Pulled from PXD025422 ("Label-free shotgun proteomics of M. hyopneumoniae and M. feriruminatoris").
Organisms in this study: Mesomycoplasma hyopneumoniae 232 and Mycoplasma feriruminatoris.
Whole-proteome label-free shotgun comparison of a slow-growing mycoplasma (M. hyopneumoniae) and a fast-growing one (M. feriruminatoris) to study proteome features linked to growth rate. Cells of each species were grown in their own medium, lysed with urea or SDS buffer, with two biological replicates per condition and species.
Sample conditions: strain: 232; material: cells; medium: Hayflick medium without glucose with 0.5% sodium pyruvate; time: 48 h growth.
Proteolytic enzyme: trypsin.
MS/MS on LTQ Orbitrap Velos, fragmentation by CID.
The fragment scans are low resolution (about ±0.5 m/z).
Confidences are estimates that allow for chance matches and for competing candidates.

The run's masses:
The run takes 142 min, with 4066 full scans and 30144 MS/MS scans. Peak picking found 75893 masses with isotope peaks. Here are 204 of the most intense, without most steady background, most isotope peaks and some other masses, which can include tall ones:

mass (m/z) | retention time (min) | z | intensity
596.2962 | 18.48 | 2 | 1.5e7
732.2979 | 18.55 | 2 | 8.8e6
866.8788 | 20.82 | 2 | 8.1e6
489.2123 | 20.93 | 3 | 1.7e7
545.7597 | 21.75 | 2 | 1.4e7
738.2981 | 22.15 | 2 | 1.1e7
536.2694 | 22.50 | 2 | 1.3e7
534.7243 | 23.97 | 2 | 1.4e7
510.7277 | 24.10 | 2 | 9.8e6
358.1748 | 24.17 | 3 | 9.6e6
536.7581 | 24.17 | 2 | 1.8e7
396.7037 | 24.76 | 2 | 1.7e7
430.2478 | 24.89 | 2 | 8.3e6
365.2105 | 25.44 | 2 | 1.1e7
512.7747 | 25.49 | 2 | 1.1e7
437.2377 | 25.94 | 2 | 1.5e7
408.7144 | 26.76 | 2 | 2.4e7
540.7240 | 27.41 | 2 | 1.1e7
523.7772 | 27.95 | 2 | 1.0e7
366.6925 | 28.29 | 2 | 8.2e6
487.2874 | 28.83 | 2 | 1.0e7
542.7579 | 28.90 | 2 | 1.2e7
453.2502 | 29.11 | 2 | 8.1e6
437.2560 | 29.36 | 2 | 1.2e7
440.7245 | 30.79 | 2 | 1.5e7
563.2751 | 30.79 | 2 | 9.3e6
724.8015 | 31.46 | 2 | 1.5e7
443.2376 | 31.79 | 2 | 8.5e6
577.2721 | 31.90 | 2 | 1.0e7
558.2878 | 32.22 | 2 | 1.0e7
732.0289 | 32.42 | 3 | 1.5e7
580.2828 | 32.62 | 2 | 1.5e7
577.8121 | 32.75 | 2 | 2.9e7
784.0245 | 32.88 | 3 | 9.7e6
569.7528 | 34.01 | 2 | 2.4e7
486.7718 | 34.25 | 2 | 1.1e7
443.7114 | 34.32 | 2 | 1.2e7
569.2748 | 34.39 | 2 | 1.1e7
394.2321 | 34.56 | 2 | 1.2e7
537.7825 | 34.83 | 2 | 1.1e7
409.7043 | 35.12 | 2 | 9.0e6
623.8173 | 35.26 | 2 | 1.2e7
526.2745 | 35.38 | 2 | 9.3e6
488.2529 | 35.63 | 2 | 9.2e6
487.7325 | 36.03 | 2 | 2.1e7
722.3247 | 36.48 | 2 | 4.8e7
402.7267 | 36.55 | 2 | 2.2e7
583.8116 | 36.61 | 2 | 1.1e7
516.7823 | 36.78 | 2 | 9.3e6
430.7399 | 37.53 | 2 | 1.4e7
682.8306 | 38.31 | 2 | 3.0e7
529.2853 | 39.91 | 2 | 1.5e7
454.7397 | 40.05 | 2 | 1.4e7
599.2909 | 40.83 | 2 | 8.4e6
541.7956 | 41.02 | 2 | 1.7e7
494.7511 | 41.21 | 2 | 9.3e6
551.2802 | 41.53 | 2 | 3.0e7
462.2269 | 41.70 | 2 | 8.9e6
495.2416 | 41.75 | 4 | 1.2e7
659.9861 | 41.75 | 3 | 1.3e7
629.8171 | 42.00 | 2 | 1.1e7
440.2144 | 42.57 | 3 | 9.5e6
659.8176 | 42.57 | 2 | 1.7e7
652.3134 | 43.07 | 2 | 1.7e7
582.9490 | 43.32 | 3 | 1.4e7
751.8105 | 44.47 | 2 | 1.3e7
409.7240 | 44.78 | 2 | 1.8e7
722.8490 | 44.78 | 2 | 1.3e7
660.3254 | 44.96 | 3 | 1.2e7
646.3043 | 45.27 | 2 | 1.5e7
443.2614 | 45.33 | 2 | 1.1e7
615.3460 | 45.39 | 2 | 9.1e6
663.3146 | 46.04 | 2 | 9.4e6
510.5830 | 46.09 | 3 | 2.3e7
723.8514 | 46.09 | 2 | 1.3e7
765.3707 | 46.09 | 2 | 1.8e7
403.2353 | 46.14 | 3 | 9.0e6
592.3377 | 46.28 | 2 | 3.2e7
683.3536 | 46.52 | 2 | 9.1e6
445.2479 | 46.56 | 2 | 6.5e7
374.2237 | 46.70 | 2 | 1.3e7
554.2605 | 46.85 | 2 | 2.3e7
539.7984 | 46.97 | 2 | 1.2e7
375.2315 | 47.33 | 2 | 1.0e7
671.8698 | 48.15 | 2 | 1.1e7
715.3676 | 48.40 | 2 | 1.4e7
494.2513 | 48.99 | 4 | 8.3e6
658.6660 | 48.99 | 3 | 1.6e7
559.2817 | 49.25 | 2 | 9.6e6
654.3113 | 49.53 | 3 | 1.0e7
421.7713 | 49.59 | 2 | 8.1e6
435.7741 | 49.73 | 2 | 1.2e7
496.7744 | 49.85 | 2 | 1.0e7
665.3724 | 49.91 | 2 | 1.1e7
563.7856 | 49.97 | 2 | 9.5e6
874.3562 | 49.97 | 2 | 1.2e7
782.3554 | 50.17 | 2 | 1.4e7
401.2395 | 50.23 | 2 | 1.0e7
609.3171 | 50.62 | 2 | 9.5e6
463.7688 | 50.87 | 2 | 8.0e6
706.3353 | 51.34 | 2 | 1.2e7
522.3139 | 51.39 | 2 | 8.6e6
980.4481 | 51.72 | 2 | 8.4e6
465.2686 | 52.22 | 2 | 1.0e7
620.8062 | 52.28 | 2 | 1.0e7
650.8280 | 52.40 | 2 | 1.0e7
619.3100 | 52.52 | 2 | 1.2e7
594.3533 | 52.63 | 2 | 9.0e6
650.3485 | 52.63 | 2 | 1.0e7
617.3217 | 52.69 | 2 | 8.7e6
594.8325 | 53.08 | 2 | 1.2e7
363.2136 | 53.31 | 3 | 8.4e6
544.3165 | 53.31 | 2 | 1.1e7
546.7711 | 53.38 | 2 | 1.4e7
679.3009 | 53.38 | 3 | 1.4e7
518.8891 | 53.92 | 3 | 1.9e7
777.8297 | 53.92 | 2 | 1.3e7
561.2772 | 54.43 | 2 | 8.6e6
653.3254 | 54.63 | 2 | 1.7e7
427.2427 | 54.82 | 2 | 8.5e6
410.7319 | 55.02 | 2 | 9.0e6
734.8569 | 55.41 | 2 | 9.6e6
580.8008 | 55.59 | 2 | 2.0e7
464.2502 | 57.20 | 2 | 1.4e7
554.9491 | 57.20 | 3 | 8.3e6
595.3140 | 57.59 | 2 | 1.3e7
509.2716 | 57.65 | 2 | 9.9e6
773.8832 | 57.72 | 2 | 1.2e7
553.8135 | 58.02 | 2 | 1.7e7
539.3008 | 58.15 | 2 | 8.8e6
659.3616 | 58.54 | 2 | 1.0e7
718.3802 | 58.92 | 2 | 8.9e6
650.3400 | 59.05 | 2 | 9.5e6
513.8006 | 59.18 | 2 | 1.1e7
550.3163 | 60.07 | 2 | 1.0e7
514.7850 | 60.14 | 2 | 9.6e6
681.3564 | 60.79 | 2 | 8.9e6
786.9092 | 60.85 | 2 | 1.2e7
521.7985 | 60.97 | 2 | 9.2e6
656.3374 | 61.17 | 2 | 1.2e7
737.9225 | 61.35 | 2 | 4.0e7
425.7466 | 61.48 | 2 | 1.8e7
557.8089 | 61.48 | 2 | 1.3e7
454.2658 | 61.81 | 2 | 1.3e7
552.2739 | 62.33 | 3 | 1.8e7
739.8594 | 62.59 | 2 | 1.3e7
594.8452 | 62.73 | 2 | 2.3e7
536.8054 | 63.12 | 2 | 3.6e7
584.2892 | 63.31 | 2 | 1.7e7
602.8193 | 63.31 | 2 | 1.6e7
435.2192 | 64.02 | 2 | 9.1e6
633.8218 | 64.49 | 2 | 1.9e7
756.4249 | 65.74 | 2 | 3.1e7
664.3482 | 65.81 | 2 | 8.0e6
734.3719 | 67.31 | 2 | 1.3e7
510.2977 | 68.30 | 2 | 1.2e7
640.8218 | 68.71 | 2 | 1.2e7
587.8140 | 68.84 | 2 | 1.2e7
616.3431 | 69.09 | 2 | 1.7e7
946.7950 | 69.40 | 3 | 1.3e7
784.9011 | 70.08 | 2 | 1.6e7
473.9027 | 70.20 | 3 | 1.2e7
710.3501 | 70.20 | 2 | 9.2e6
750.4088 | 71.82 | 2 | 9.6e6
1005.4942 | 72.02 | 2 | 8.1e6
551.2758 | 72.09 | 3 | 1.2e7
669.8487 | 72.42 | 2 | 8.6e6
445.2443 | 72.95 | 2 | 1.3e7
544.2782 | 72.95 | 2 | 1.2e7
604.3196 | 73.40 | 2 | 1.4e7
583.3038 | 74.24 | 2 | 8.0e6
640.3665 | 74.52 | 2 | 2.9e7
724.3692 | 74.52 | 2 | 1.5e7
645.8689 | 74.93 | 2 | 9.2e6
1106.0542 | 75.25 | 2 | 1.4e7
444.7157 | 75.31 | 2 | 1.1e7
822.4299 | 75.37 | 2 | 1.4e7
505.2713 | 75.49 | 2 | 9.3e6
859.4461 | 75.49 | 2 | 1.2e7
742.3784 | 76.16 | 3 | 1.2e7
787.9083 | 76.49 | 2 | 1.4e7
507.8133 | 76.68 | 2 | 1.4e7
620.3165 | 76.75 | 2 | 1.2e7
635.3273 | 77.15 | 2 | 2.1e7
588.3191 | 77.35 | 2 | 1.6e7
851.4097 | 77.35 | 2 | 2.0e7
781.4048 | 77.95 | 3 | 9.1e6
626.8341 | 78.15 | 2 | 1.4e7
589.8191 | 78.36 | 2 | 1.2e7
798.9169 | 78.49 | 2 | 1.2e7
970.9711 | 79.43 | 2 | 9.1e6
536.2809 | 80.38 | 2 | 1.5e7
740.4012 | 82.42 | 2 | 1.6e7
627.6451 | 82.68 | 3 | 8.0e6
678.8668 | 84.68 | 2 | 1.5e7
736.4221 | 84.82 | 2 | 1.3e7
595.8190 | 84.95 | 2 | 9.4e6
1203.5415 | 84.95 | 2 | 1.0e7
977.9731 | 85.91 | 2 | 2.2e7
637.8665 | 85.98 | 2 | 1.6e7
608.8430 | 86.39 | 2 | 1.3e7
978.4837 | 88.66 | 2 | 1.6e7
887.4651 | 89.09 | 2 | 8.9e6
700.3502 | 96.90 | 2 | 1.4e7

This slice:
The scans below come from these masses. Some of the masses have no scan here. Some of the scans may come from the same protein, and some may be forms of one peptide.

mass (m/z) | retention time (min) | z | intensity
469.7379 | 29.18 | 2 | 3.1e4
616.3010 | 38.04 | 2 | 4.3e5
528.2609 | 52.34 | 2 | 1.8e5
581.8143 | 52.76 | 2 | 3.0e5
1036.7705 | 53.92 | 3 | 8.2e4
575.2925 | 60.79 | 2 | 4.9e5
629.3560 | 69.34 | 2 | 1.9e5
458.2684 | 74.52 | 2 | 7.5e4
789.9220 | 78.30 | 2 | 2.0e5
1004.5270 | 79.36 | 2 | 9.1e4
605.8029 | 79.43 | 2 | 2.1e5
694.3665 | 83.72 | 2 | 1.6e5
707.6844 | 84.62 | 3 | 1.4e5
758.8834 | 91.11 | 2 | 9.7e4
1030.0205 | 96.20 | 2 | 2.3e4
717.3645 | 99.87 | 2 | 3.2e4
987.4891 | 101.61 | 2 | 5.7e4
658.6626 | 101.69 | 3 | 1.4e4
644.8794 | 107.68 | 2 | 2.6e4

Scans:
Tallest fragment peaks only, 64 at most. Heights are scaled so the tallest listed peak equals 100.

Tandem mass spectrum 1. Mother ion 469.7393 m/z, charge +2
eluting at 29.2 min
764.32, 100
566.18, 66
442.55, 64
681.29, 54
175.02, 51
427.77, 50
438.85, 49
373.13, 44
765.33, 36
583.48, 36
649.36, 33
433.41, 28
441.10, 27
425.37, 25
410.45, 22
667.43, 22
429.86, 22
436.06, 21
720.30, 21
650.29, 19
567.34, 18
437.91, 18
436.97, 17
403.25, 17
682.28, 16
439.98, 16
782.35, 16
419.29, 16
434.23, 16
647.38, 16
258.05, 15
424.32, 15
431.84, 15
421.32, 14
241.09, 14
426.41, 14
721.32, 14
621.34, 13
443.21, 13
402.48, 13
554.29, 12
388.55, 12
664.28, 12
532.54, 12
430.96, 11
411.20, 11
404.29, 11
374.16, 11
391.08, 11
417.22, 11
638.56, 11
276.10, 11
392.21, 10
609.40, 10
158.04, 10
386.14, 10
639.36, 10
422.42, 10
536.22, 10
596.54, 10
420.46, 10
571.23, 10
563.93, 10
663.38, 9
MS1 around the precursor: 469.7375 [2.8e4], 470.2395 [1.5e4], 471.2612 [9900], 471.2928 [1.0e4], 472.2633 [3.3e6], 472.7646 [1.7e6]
Fragment assignments:
  175.02 y1
  403.25 y3
  566.18 y4
  681.29 y5
  419.29 y6++
  258.05 b2
  373.13 b3
  536.22 b4
  649.36 b5
  764.32 b6
  241.09 b2-NH3
  374.16 b3 isotope
  567.34 y4 isotope
  650.29 b5 isotope
  682.28 y5 isotope
  765.33 b6 isotope
Hits:
1. TRDYLDR, probability 0.95

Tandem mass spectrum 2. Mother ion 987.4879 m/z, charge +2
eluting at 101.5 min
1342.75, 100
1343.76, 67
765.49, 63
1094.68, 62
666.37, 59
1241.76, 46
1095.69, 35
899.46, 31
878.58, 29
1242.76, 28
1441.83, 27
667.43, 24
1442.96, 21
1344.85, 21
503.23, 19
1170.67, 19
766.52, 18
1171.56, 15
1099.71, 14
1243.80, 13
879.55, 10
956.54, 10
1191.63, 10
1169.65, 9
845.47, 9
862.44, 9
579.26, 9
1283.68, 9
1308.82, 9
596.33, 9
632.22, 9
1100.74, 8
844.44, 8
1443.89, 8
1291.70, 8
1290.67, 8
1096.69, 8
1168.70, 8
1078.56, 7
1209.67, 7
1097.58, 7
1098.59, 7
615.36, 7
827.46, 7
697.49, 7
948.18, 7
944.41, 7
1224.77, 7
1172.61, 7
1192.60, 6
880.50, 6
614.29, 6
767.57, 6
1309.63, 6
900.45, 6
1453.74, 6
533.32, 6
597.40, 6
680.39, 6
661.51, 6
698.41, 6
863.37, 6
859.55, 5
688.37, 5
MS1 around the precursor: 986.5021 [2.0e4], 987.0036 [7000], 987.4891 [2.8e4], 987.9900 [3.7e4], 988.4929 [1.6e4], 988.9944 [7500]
Fragment assignments:
  503.23 y4
  666.37 y5
  765.49 y6
  878.58 y7
  1094.68 y9
  1241.76 y10
  1342.75 y11
  1441.83 y12
  533.32 b5
  632.22 b6
  880.50 b8
  1209.67 b11
  1308.82 b12
  1224.77 y10-NH3
  614.29 b6-H2O
  615.36 b6-NH3
  862.44 b8-H2O
  1078.56 b10-H2O
  1191.63 b11-H2O
  1290.67 b12-H2O
  1291.70 b12-NH3
  1453.74 b13-H2O
  667.43 y5 isotope
  766.52 y6 isotope
  879.55 y7 isotope
  1095.69 y9 isotope
  1242.76 y10 isotope
  1309.63 b12 isotope
  1343.76 y11 isotope
  1442.96 y12 isotope
Hits:
1. TTSNEVTFESIVYNELK, probability 0.99

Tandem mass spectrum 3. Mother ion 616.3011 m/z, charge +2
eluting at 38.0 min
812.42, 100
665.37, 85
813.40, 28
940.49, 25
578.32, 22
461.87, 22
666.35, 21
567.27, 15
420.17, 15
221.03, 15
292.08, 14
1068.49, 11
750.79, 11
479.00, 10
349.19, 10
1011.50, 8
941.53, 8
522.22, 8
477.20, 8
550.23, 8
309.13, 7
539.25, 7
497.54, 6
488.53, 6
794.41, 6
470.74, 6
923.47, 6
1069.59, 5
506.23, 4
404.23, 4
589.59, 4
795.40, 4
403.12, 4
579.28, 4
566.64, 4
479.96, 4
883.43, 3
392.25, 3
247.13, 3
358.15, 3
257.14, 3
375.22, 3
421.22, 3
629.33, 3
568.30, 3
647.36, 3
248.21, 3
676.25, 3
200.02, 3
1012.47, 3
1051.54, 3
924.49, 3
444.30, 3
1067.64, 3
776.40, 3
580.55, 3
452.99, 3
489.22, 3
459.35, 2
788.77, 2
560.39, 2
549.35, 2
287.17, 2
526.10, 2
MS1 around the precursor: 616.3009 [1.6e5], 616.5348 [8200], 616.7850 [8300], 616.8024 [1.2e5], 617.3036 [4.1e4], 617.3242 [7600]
Fragment assignments:
  349.19 y3
  477.20 y4
  578.32 y5
  665.37 y6
  812.42 y7
  940.49 y8
  470.74 y8++
  1011.50 y9
  506.23 y9++
  1068.49 y10
  221.03 b2
  292.08 b3
  420.17 b4
  567.27 b5
  883.43 b8
  560.39 y5-H2O
  647.36 y6-H2O
  794.41 y7-H2O
  923.47 y8-NH3
  461.87 y8-H2O++
  1051.54 y10-NH3
  403.12 b4-NH3
  550.23 b5-NH3
  392.25 a4
  539.25 a5
  421.22 b4 isotope
  568.30 b5 isotope
  579.28 y5 isotope
  666.35 y6 isotope
  813.40 y7 isotope
  924.49 y8-NH3 isotope
  941.53 y8 isotope
  1012.47 y9 isotope
  1069.59 y10 isotope
Hits:
1. YGAQFSTQTTK, probability 0.99

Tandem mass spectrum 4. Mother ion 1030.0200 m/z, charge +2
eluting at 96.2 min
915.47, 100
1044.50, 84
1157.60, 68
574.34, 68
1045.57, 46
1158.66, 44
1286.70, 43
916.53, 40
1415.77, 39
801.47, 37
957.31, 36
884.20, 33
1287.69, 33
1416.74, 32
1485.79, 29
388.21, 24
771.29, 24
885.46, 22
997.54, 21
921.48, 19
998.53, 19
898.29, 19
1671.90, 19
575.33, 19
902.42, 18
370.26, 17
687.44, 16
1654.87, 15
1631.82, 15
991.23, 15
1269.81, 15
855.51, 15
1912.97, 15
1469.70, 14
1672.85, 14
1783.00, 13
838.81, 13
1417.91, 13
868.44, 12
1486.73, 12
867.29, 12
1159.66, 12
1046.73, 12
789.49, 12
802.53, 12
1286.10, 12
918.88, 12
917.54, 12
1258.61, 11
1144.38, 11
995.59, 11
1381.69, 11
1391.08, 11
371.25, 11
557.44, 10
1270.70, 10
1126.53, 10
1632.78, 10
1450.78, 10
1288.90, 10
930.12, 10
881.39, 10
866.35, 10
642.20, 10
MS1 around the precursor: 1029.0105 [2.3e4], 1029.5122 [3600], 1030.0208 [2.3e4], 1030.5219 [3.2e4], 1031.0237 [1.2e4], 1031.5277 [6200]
Fragment assignments:
  388.21 y3
  574.34 y4
  687.44 y5
  801.47 y6
  915.47 y7
  1044.50 y8
  1157.60 y9
  1286.70 y10
  1415.77 y11
  1631.82 y13
  930.12 y15++
  902.42 b8
  1258.61 b11
  1485.79 b13
  1671.90 b14
  1912.97 b16
  370.26 y3-H2O
  885.46 b8-NH3
  997.54 b9-H2O
  1126.53 b10-H2O
  575.33 y4 isotope
  802.53 y6 isotope
  916.53 y7 isotope
  1045.57 y8 isotope
  1158.66 y9 isotope
  1287.69 y10 isotope
  1416.74 y11 isotope
  1486.73 b13 isotope
  1632.78 y13 isotope
  1672.85 b14 isotope
Hits:
1. LSLNSEEEIENNLWQLK, probability 0.99

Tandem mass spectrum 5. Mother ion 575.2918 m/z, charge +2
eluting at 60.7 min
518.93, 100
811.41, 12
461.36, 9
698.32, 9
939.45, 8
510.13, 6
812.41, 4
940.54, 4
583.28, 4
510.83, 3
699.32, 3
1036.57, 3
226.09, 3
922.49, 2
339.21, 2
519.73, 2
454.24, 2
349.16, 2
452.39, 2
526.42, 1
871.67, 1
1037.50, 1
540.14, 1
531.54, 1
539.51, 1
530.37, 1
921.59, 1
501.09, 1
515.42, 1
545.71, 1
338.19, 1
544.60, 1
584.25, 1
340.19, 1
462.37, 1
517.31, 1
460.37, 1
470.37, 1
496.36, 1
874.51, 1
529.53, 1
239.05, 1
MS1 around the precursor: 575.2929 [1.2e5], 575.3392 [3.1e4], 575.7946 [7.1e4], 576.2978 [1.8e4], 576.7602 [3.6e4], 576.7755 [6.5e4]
Fragment assignments:
  583.28 y5
  698.32 y6
  811.41 y7
  939.45 y8
  1036.57 y9
  518.93 y9++
  339.21 b3
  922.49 y8-NH3
  461.36 y8-H2O++
  584.25 y5 isotope
  699.32 y6 isotope
  812.41 y7 isotope
  940.54 y8 isotope
  1037.50 y9 isotope
Hits:
1. IPQIDSFSDK, probability 0.98

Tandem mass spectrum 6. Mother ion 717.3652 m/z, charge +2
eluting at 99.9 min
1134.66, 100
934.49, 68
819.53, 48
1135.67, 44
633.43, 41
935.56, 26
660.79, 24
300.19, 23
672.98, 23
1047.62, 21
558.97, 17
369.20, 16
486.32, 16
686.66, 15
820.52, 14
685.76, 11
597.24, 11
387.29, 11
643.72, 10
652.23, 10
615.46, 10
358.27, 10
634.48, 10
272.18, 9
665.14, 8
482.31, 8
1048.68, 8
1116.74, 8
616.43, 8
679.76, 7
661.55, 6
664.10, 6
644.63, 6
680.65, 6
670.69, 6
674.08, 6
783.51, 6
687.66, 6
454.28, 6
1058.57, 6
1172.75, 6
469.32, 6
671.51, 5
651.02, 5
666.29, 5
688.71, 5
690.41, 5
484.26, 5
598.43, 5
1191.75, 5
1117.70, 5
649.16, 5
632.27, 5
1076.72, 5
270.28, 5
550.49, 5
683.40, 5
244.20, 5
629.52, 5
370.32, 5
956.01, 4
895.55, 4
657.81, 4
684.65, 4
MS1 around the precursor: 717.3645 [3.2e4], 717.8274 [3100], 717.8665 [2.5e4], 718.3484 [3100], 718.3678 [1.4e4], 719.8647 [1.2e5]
Fragment assignments:
  244.20 y2
  358.27 y3
  486.32 y4
  633.43 y5
  819.53 y6
  934.49 y7
  1047.62 y8
  1134.66 y9
  660.79 y10++
  300.19 b2
  387.29 b3
  615.46 b5
  1076.72 b8
  469.32 y4-NH3
  558.97 y9-H2O++
  369.20 b3-H2O
  482.31 b4-H2O
  783.51 b6-H2O
  1058.57 b8-H2O
  1172.75 b9-H2O
  272.18 a2
  370.32 b3-H2O isotope
  634.48 y5 isotope
  820.52 y6 isotope
  935.56 y7 isotope
  1048.68 y8 isotope
  1135.67 y9 isotope
Hits:
1. IWSIDWFQNPK, probability 0.99

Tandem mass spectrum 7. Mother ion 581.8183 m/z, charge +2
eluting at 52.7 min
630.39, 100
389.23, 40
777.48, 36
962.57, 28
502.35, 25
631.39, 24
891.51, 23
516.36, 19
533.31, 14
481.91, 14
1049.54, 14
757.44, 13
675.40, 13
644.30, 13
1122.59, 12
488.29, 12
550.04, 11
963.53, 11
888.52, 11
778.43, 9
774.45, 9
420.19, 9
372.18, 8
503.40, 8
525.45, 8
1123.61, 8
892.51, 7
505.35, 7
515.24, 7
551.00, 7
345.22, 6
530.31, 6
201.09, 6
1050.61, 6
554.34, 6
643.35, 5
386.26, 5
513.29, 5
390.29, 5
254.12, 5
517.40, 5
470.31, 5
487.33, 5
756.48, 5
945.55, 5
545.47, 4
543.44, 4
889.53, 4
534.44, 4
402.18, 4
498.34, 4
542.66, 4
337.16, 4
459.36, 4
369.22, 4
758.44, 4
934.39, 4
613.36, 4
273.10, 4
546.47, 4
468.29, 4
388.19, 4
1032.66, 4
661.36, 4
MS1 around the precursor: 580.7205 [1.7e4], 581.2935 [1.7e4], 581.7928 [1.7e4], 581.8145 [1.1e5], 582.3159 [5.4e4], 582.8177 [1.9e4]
Fragment assignments:
  389.23 y3
  502.35 y4
  630.39 y6
  777.48 y7
  891.51 y8
  962.57 y9
  481.91 y9++
  1049.54 y10
  525.45 y10++
  201.09 b2
  386.26 b4
  533.31 b5
  661.36 b7
  774.45 b8
  888.52 b9
  372.18 y3-NH3
  613.36 y6-NH3
  945.55 y9-NH3
  254.12 b3-H2O
  369.22 b4-NH3
  515.24 b5-H2O
  643.35 b7-H2O
  644.30 b7-NH3
  756.48 b8-H2O
  757.44 b8-NH3
  505.35 a5
  516.36 b5-NH3 or y10-H2O++
  390.29 y3 isotope
  503.40 y4 isotope
  534.44 b5 isotope
  631.39 y6 isotope
  758.44 b8-NH3 isotope
  778.43 y7 isotope
  889.53 b9 isotope
  892.51 y8 isotope
  963.53 y9 isotope
  1050.61 y10 isotope
Hits:
1. ISANFGAINQK, probability 0.90

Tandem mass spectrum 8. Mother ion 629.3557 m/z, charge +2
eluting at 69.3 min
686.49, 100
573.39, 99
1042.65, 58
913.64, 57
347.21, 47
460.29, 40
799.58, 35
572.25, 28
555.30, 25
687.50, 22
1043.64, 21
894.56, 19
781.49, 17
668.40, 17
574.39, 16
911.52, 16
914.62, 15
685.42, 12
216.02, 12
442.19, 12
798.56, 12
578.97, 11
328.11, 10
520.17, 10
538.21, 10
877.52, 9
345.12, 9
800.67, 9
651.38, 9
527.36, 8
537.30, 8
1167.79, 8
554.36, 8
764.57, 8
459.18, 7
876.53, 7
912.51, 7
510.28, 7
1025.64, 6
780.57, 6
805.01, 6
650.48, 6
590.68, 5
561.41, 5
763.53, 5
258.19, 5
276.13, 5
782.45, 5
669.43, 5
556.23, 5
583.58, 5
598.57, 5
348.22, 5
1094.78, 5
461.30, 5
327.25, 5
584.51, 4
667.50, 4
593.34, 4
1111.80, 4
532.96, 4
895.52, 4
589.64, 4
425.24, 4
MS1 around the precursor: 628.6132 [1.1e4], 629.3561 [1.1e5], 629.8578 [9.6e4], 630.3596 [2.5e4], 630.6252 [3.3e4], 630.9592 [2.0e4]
Fragment assignments:
  276.13 y2
  347.21 y3
  460.29 y4
  573.39 y5
  686.49 y6
  799.58 y7
  913.64 y8
  1042.65 y9
  578.97 y10++
  216.02 b2
  345.12 b3
  459.18 b4
  572.25 b5
  685.42 b6
  798.56 b7
  911.52 b8
  258.19 y2-H2O
  1025.64 y9-NH3
  327.25 b3-H2O
  328.11 b3-NH3
  442.19 b4-NH3
  554.36 b5-H2O
  555.30 b5-NH3
  667.50 b6-H2O
  668.40 b6-NH3
  780.57 b7-H2O
  894.56 b8-NH3
  781.49 b7-NH3 or y7-H2O
  461.30 y4 isotope
  556.23 b5-NH3 isotope
  574.39 y5 isotope
  687.50 y6 isotope
  800.67 y7 isotope
  912.51 b8 isotope
  914.62 y8 isotope
  1043.64 y9 isotope
Hits:
1. TNENLILIAEK, probability 0.99

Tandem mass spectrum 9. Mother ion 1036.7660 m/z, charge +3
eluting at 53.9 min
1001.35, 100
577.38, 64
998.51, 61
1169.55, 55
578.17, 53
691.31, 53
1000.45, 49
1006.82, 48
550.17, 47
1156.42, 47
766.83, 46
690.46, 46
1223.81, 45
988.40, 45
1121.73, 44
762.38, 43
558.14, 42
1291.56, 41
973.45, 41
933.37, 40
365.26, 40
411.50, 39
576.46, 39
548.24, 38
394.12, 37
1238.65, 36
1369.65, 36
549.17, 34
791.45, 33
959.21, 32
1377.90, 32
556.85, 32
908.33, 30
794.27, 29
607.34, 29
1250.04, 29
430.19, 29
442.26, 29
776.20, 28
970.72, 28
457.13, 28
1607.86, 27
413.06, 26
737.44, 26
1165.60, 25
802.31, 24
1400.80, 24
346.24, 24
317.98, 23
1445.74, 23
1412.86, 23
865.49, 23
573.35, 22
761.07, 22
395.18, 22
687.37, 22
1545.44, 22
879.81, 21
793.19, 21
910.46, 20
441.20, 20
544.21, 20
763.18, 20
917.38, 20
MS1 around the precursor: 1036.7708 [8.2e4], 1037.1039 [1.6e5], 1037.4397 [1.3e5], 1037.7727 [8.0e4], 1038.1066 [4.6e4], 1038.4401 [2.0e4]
Fragment assignments: -
Hits: unassigned

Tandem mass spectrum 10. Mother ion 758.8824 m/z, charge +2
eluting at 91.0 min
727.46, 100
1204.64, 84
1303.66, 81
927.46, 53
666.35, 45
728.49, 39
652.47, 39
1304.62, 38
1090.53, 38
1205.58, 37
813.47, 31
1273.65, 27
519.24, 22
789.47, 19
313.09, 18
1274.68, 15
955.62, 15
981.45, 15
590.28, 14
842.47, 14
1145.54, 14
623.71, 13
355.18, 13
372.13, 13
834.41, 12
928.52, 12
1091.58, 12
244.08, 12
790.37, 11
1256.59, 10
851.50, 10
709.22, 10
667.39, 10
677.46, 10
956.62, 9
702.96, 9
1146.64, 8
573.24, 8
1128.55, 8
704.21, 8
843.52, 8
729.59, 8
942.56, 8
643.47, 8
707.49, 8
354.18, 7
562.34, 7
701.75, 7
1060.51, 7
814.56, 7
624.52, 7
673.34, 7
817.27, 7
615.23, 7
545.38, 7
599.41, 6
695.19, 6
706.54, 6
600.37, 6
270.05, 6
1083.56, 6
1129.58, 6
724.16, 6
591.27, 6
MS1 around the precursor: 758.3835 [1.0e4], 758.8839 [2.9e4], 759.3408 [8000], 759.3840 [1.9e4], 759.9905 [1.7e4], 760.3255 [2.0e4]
Fragment assignments:
  244.08 y2
  372.13 y3
  519.24 y4
  666.35 y5
  813.47 y6
  927.46 y7
  1090.53 y8
  1204.64 y9
  1303.66 y10
  652.47 y10++
  313.09 b3
  590.28 b5
  851.50 b7
  1145.54 b9
  1273.65 b10
  354.18 y3-H2O
  355.18 y3-NH3
  573.24 b5-NH3
  834.41 b7-NH3
  981.45 b8-NH3
  1128.55 b9-NH3
  1256.59 b10-NH3
  562.34 a5
  591.27 b5 isotope
  667.39 y5 isotope
  814.56 y6 isotope
  928.52 y7 isotope
  1091.58 y8 isotope
  1129.58 b9-NH3 isotope
  1146.64 b9 isotope
  1205.58 y9 isotope
  1274.68 b10 isotope
  1304.62 y10 isotope
Hits:
1. NVVNYNFFFQPK, probability 0.99

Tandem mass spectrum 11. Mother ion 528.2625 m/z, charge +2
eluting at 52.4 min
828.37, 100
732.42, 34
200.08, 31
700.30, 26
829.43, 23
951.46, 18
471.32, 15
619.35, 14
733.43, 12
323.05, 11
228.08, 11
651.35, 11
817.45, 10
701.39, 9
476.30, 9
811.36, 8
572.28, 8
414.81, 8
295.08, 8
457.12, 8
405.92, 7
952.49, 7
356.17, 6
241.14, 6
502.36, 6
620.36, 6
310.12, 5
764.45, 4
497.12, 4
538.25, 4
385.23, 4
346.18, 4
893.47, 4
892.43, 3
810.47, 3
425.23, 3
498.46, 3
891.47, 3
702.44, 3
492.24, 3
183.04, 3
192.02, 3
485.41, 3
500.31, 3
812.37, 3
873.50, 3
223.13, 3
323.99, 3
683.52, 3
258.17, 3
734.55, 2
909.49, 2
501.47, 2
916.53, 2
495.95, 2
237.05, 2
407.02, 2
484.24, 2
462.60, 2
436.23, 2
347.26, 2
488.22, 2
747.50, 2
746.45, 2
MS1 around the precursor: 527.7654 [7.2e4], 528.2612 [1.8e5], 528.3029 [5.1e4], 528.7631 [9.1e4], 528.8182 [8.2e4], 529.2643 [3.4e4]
Fragment assignments:
  310.12 y2
  457.12 y3
  572.28 y4
  700.30 y5
  828.37 y6
  414.81 y6++
  471.32 y7++
  228.08 b2
  356.17 b3
  484.24 b4
  746.45 b6
  909.49 b7
  811.36 y6-NH3
  891.47 b7-H2O
  892.43 b7-NH3
  200.08 a2
  701.39 y5 isotope
  812.37 y6-NH3 isotope
  829.43 y6 isotope
Hits:
1. NIQQDFYK, probability 0.99

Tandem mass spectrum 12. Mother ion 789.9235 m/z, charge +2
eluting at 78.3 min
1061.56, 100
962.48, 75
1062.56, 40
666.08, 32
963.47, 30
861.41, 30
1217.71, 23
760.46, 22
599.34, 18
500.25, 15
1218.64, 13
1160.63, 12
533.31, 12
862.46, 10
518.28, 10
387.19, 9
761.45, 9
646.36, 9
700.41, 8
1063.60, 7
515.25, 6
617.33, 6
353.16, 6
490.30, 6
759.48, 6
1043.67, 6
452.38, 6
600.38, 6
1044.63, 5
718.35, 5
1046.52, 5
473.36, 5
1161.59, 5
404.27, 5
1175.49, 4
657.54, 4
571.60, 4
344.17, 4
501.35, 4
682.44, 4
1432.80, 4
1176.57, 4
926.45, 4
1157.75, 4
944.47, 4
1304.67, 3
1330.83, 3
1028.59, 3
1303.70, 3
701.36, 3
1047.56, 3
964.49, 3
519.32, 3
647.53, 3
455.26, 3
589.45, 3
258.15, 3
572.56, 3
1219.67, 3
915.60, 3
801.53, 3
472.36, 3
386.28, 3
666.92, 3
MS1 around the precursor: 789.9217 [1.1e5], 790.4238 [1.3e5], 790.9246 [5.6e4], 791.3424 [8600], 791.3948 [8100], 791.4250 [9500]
Fragment assignments:
  404.27 y3
  533.31 y4
  646.36 y5
  760.46 y6
  861.41 y7
  962.48 y8
  1061.56 y9
  1160.63 y10
  1217.71 y11
  1330.83 y12
  666.08 y12++
  518.28 b5
  617.33 b6
  718.35 b7
  1046.52 b10
  1175.49 b11
  1303.70 b12
  1432.80 b13
  258.15 y2-H2O
  386.28 y3-H2O
  387.19 y3-NH3
  515.25 y4-H2O
  944.47 y8-H2O
  344.17 b3-H2O
  500.25 b5-H2O
  599.34 b6-H2O
  700.41 b7-H2O
  801.53 b8-H2O
  915.60 b9-H2O
  1028.59 b10-H2O
  1157.75 b11-H2O
  490.30 a5
  589.45 a6
  501.35 b5-H2O isotope
  519.32 b5 isotope
  600.38 b6-H2O isotope
  647.53 y5 isotope
  701.36 b7-H2O isotope
  761.45 y6 isotope
  862.46 y7 isotope
  963.47 y8 isotope
  1047.56 b10 isotope
  1062.56 y9 isotope
  1161.59 y10 isotope
  1176.57 b11 isotope
  1218.64 y11 isotope
  1304.67 b12 isotope
Hits:
1. FTIGVVTTNLEQEK, probability 0.99

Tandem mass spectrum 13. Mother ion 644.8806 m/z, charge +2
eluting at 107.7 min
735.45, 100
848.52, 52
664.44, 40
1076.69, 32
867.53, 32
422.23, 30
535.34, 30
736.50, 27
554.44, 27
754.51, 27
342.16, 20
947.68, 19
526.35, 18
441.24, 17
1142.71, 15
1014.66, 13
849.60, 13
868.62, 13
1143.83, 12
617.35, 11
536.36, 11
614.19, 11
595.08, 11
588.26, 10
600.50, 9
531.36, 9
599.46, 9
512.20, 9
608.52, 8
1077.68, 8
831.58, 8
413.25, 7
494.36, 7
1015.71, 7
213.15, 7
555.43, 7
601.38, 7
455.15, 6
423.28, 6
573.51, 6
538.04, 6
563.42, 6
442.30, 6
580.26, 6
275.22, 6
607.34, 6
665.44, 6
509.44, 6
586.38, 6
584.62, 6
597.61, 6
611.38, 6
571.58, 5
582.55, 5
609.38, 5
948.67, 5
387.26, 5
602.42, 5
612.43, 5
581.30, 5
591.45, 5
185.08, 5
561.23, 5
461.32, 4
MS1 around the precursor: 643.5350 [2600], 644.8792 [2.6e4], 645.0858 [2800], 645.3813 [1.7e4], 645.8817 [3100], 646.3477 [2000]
Fragment assignments:
  275.22 y2
  422.23 y3
  535.34 y4
  664.44 y5
  735.45 y6
  848.52 y7
  947.68 y8
  1076.69 y9
  213.15 b2
  342.16 b3
  441.24 b4
  554.44 b5
  754.51 b7
  867.53 b8
  1014.66 b9
  1142.71 b10
  831.58 y7-NH3
  607.34 b6-H2O
  413.25 a4
  442.30 b4 isotope
  555.43 b5 isotope
  665.44 y5 isotope
  868.62 b8 isotope
  948.67 y8 isotope
  1015.71 b9 isotope
  1077.68 y9 isotope
  1143.83 b10 isotope
Hits:
1. VLEVLAEIFQK, probability 0.99

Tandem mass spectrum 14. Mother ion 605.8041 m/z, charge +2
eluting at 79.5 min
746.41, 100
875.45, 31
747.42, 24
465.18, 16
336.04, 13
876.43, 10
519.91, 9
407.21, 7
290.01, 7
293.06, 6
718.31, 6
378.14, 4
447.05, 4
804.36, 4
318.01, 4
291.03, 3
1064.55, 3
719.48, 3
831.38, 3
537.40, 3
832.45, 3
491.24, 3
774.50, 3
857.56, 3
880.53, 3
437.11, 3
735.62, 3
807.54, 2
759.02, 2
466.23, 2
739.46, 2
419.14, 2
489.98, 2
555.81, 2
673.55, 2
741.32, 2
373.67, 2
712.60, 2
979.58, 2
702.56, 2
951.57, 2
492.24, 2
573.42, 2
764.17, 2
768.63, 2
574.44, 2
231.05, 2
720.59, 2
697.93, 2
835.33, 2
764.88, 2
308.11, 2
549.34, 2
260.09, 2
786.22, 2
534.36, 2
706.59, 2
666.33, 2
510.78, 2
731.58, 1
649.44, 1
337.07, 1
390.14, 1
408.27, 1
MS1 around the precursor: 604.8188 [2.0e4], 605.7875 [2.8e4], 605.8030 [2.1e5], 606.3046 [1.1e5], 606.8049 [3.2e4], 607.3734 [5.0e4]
Fragment assignments:
  407.21 y3
  746.41 y6
  373.67 y6++
  875.45 y7
  519.91 y8++
  336.04 b3
  465.18 b4
  804.36 b7
  1064.55 b9
  857.56 y7-H2O
  318.01 b3-H2O
  447.05 b4-H2O
  437.11 a4
  408.27 y3 isotope
  466.23 b4 isotope
  747.42 y6 isotope
  876.43 y7 isotope
Hits:
1. DGYEPEIFLK, probability 0.99

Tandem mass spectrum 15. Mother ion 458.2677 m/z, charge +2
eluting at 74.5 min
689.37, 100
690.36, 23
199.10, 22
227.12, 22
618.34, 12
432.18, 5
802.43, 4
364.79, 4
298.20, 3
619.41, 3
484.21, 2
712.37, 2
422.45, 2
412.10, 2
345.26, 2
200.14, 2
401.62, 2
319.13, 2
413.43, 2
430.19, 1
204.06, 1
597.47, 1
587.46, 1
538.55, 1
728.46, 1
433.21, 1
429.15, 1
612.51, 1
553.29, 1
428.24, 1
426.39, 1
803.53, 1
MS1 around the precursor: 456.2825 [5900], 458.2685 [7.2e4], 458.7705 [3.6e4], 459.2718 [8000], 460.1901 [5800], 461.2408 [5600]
Fragment assignments:
  432.18 y4
  618.34 y5
  689.37 y6
  802.43 y7
  227.12 b2
  298.20 b3
  484.21 b4
  712.37 b6
  199.10 a2
  433.21 y4 isotope
  619.41 y5 isotope
  690.36 y6 isotope
  803.53 y7 isotope
Hits:
1. IIAWLDGK, probability 0.99

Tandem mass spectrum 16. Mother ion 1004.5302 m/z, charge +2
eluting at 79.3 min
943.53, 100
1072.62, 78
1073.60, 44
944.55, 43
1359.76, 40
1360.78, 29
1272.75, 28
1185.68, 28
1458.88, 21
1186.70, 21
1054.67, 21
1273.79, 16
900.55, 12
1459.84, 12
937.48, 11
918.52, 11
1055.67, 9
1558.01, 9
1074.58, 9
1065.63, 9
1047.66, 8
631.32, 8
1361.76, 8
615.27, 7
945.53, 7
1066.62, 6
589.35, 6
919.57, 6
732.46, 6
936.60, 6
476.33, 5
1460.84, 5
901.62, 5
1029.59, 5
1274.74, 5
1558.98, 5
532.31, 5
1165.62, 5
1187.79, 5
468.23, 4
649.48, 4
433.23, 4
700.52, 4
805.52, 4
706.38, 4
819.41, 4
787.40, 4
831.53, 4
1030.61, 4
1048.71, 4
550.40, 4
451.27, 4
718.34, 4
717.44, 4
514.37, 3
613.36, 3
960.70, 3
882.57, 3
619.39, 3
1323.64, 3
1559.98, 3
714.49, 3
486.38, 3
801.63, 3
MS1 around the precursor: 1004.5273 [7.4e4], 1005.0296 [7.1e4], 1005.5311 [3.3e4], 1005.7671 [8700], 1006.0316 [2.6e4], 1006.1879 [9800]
Fragment assignments:
  476.33 y4
  589.35 y5
  717.44 y6
  943.53 y8
  1072.62 y9
  1185.68 y10
  1272.75 y11
  1359.76 y12
  1458.88 y13
  1558.01 y14
  451.27 b4
  550.40 b5
  649.48 b6
  936.60 b9
  1065.63 b10
  700.52 y6-NH3
  1054.67 y9-H2O
  433.23 b4-H2O
  532.31 b5-H2O
  631.32 b6-H2O
  718.34 b7-H2O
  805.52 b8-H2O
  918.52 b9-H2O
  1047.66 b10-H2O
  919.57 b9-H2O isotope
  944.55 y8 isotope
  1048.71 b10-H2O isotope
  1055.67 y9-H2O isotope
  1066.62 b10 isotope
  1073.60 y9 isotope
  1186.70 y10 isotope
  1273.79 y11 isotope
  1360.78 y12 isotope
  1459.84 y13 isotope
  1558.98 y14 isotope
Hits:
1. YSTVVVSSIEPEQIDLTK, probability 0.99

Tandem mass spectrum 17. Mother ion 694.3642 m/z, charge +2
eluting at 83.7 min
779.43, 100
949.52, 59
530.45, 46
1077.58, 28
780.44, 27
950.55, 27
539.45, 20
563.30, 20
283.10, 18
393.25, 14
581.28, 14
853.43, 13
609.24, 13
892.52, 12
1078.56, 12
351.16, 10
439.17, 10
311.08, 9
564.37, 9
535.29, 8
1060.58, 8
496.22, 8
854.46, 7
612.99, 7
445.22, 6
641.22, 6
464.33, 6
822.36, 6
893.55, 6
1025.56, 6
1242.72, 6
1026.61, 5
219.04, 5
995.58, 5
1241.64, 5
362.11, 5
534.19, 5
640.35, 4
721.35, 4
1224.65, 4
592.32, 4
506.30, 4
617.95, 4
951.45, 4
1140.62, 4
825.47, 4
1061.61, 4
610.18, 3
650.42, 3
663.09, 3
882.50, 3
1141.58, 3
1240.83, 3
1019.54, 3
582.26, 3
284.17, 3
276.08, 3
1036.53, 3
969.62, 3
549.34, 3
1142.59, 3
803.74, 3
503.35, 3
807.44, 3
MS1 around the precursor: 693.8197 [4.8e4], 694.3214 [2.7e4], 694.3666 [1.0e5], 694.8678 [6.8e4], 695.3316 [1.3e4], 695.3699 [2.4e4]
Fragment assignments:
  393.25 y3
  506.30 y4
  563.30 y5
  779.43 y7
  892.52 y8
  949.52 y9
  1077.58 y10
  539.45 y10++
  612.99 y11++
  311.08 b2
  439.17 b3
  496.22 b4
  609.24 b5
  825.47 b7
  882.50 b8
  995.58 b9
  1241.64 b11
  1060.58 y10-NH3
  530.45 y10-H2O++
  592.32 b5-NH3
  807.44 b7-H2O
  283.10 a2
  581.28 a5
  564.37 y5 isotope
  610.18 b5 isotope
  780.44 y7 isotope
  893.55 y8 isotope
  950.55 y9 isotope
  1061.61 y10-NH3 isotope
  1078.56 y10 isotope
Hits:
1. YFQGISEGIFVK, probability 0.99

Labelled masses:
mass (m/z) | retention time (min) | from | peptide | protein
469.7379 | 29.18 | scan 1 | TRDYLDR | mhp067
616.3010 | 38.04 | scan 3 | YGAQFSTQTTK | mhp067
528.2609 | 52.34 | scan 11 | NIQQDFYK | mhp067
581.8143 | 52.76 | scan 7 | ISANFGAINQK | mhp067
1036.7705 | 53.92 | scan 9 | no label | -
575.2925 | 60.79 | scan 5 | IPQIDSFSDK | mhp067
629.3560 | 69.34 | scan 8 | TNENLILIAEK | mhp067
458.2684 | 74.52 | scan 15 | IIAWLDGK | mhp067
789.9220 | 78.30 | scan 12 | FTIGVVTTNLEQEK | mhp067
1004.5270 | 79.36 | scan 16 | YSTVVVSSIEPEQIDLTK | mhp067
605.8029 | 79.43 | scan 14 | DGYEPEIFLK | mhp067
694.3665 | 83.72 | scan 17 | YFQGISEGIFVK | mhp067
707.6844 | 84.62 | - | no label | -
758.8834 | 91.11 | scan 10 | NVVNYNFFFQPK | mhp067
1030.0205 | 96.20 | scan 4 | LSLNSEEEIENNLWQLK | mhp067
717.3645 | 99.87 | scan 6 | IWSIDWFQNPK | mhp067
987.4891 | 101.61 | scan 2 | TTSNEVTFESIVYNELK | mhp067
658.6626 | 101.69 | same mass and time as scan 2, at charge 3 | TTSNEVTFESIVYNELK | mhp067
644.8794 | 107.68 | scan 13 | VLEVLAEIFQK | mhp067

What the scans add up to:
- Scans 1, 2, 3, 4, 5, 6, 7, 8, 10, 11, 12, 13, 14, 15, 16 and 17: 16 peptides of RAP domain-containing protein (mhp067, Q601Y4, Mesomycoplasma hyopneumoniae). These scans cover residues 665-674, 700-716, 831-838, 895-904, 1099-1109, 1114-1127, 1143-1154, 1181-1191, 1206-1223, 1241-1268, 1336-1346, 1377-1387, 1439-1446, 1481-1492 and 1539-1545 of its 1566 residues.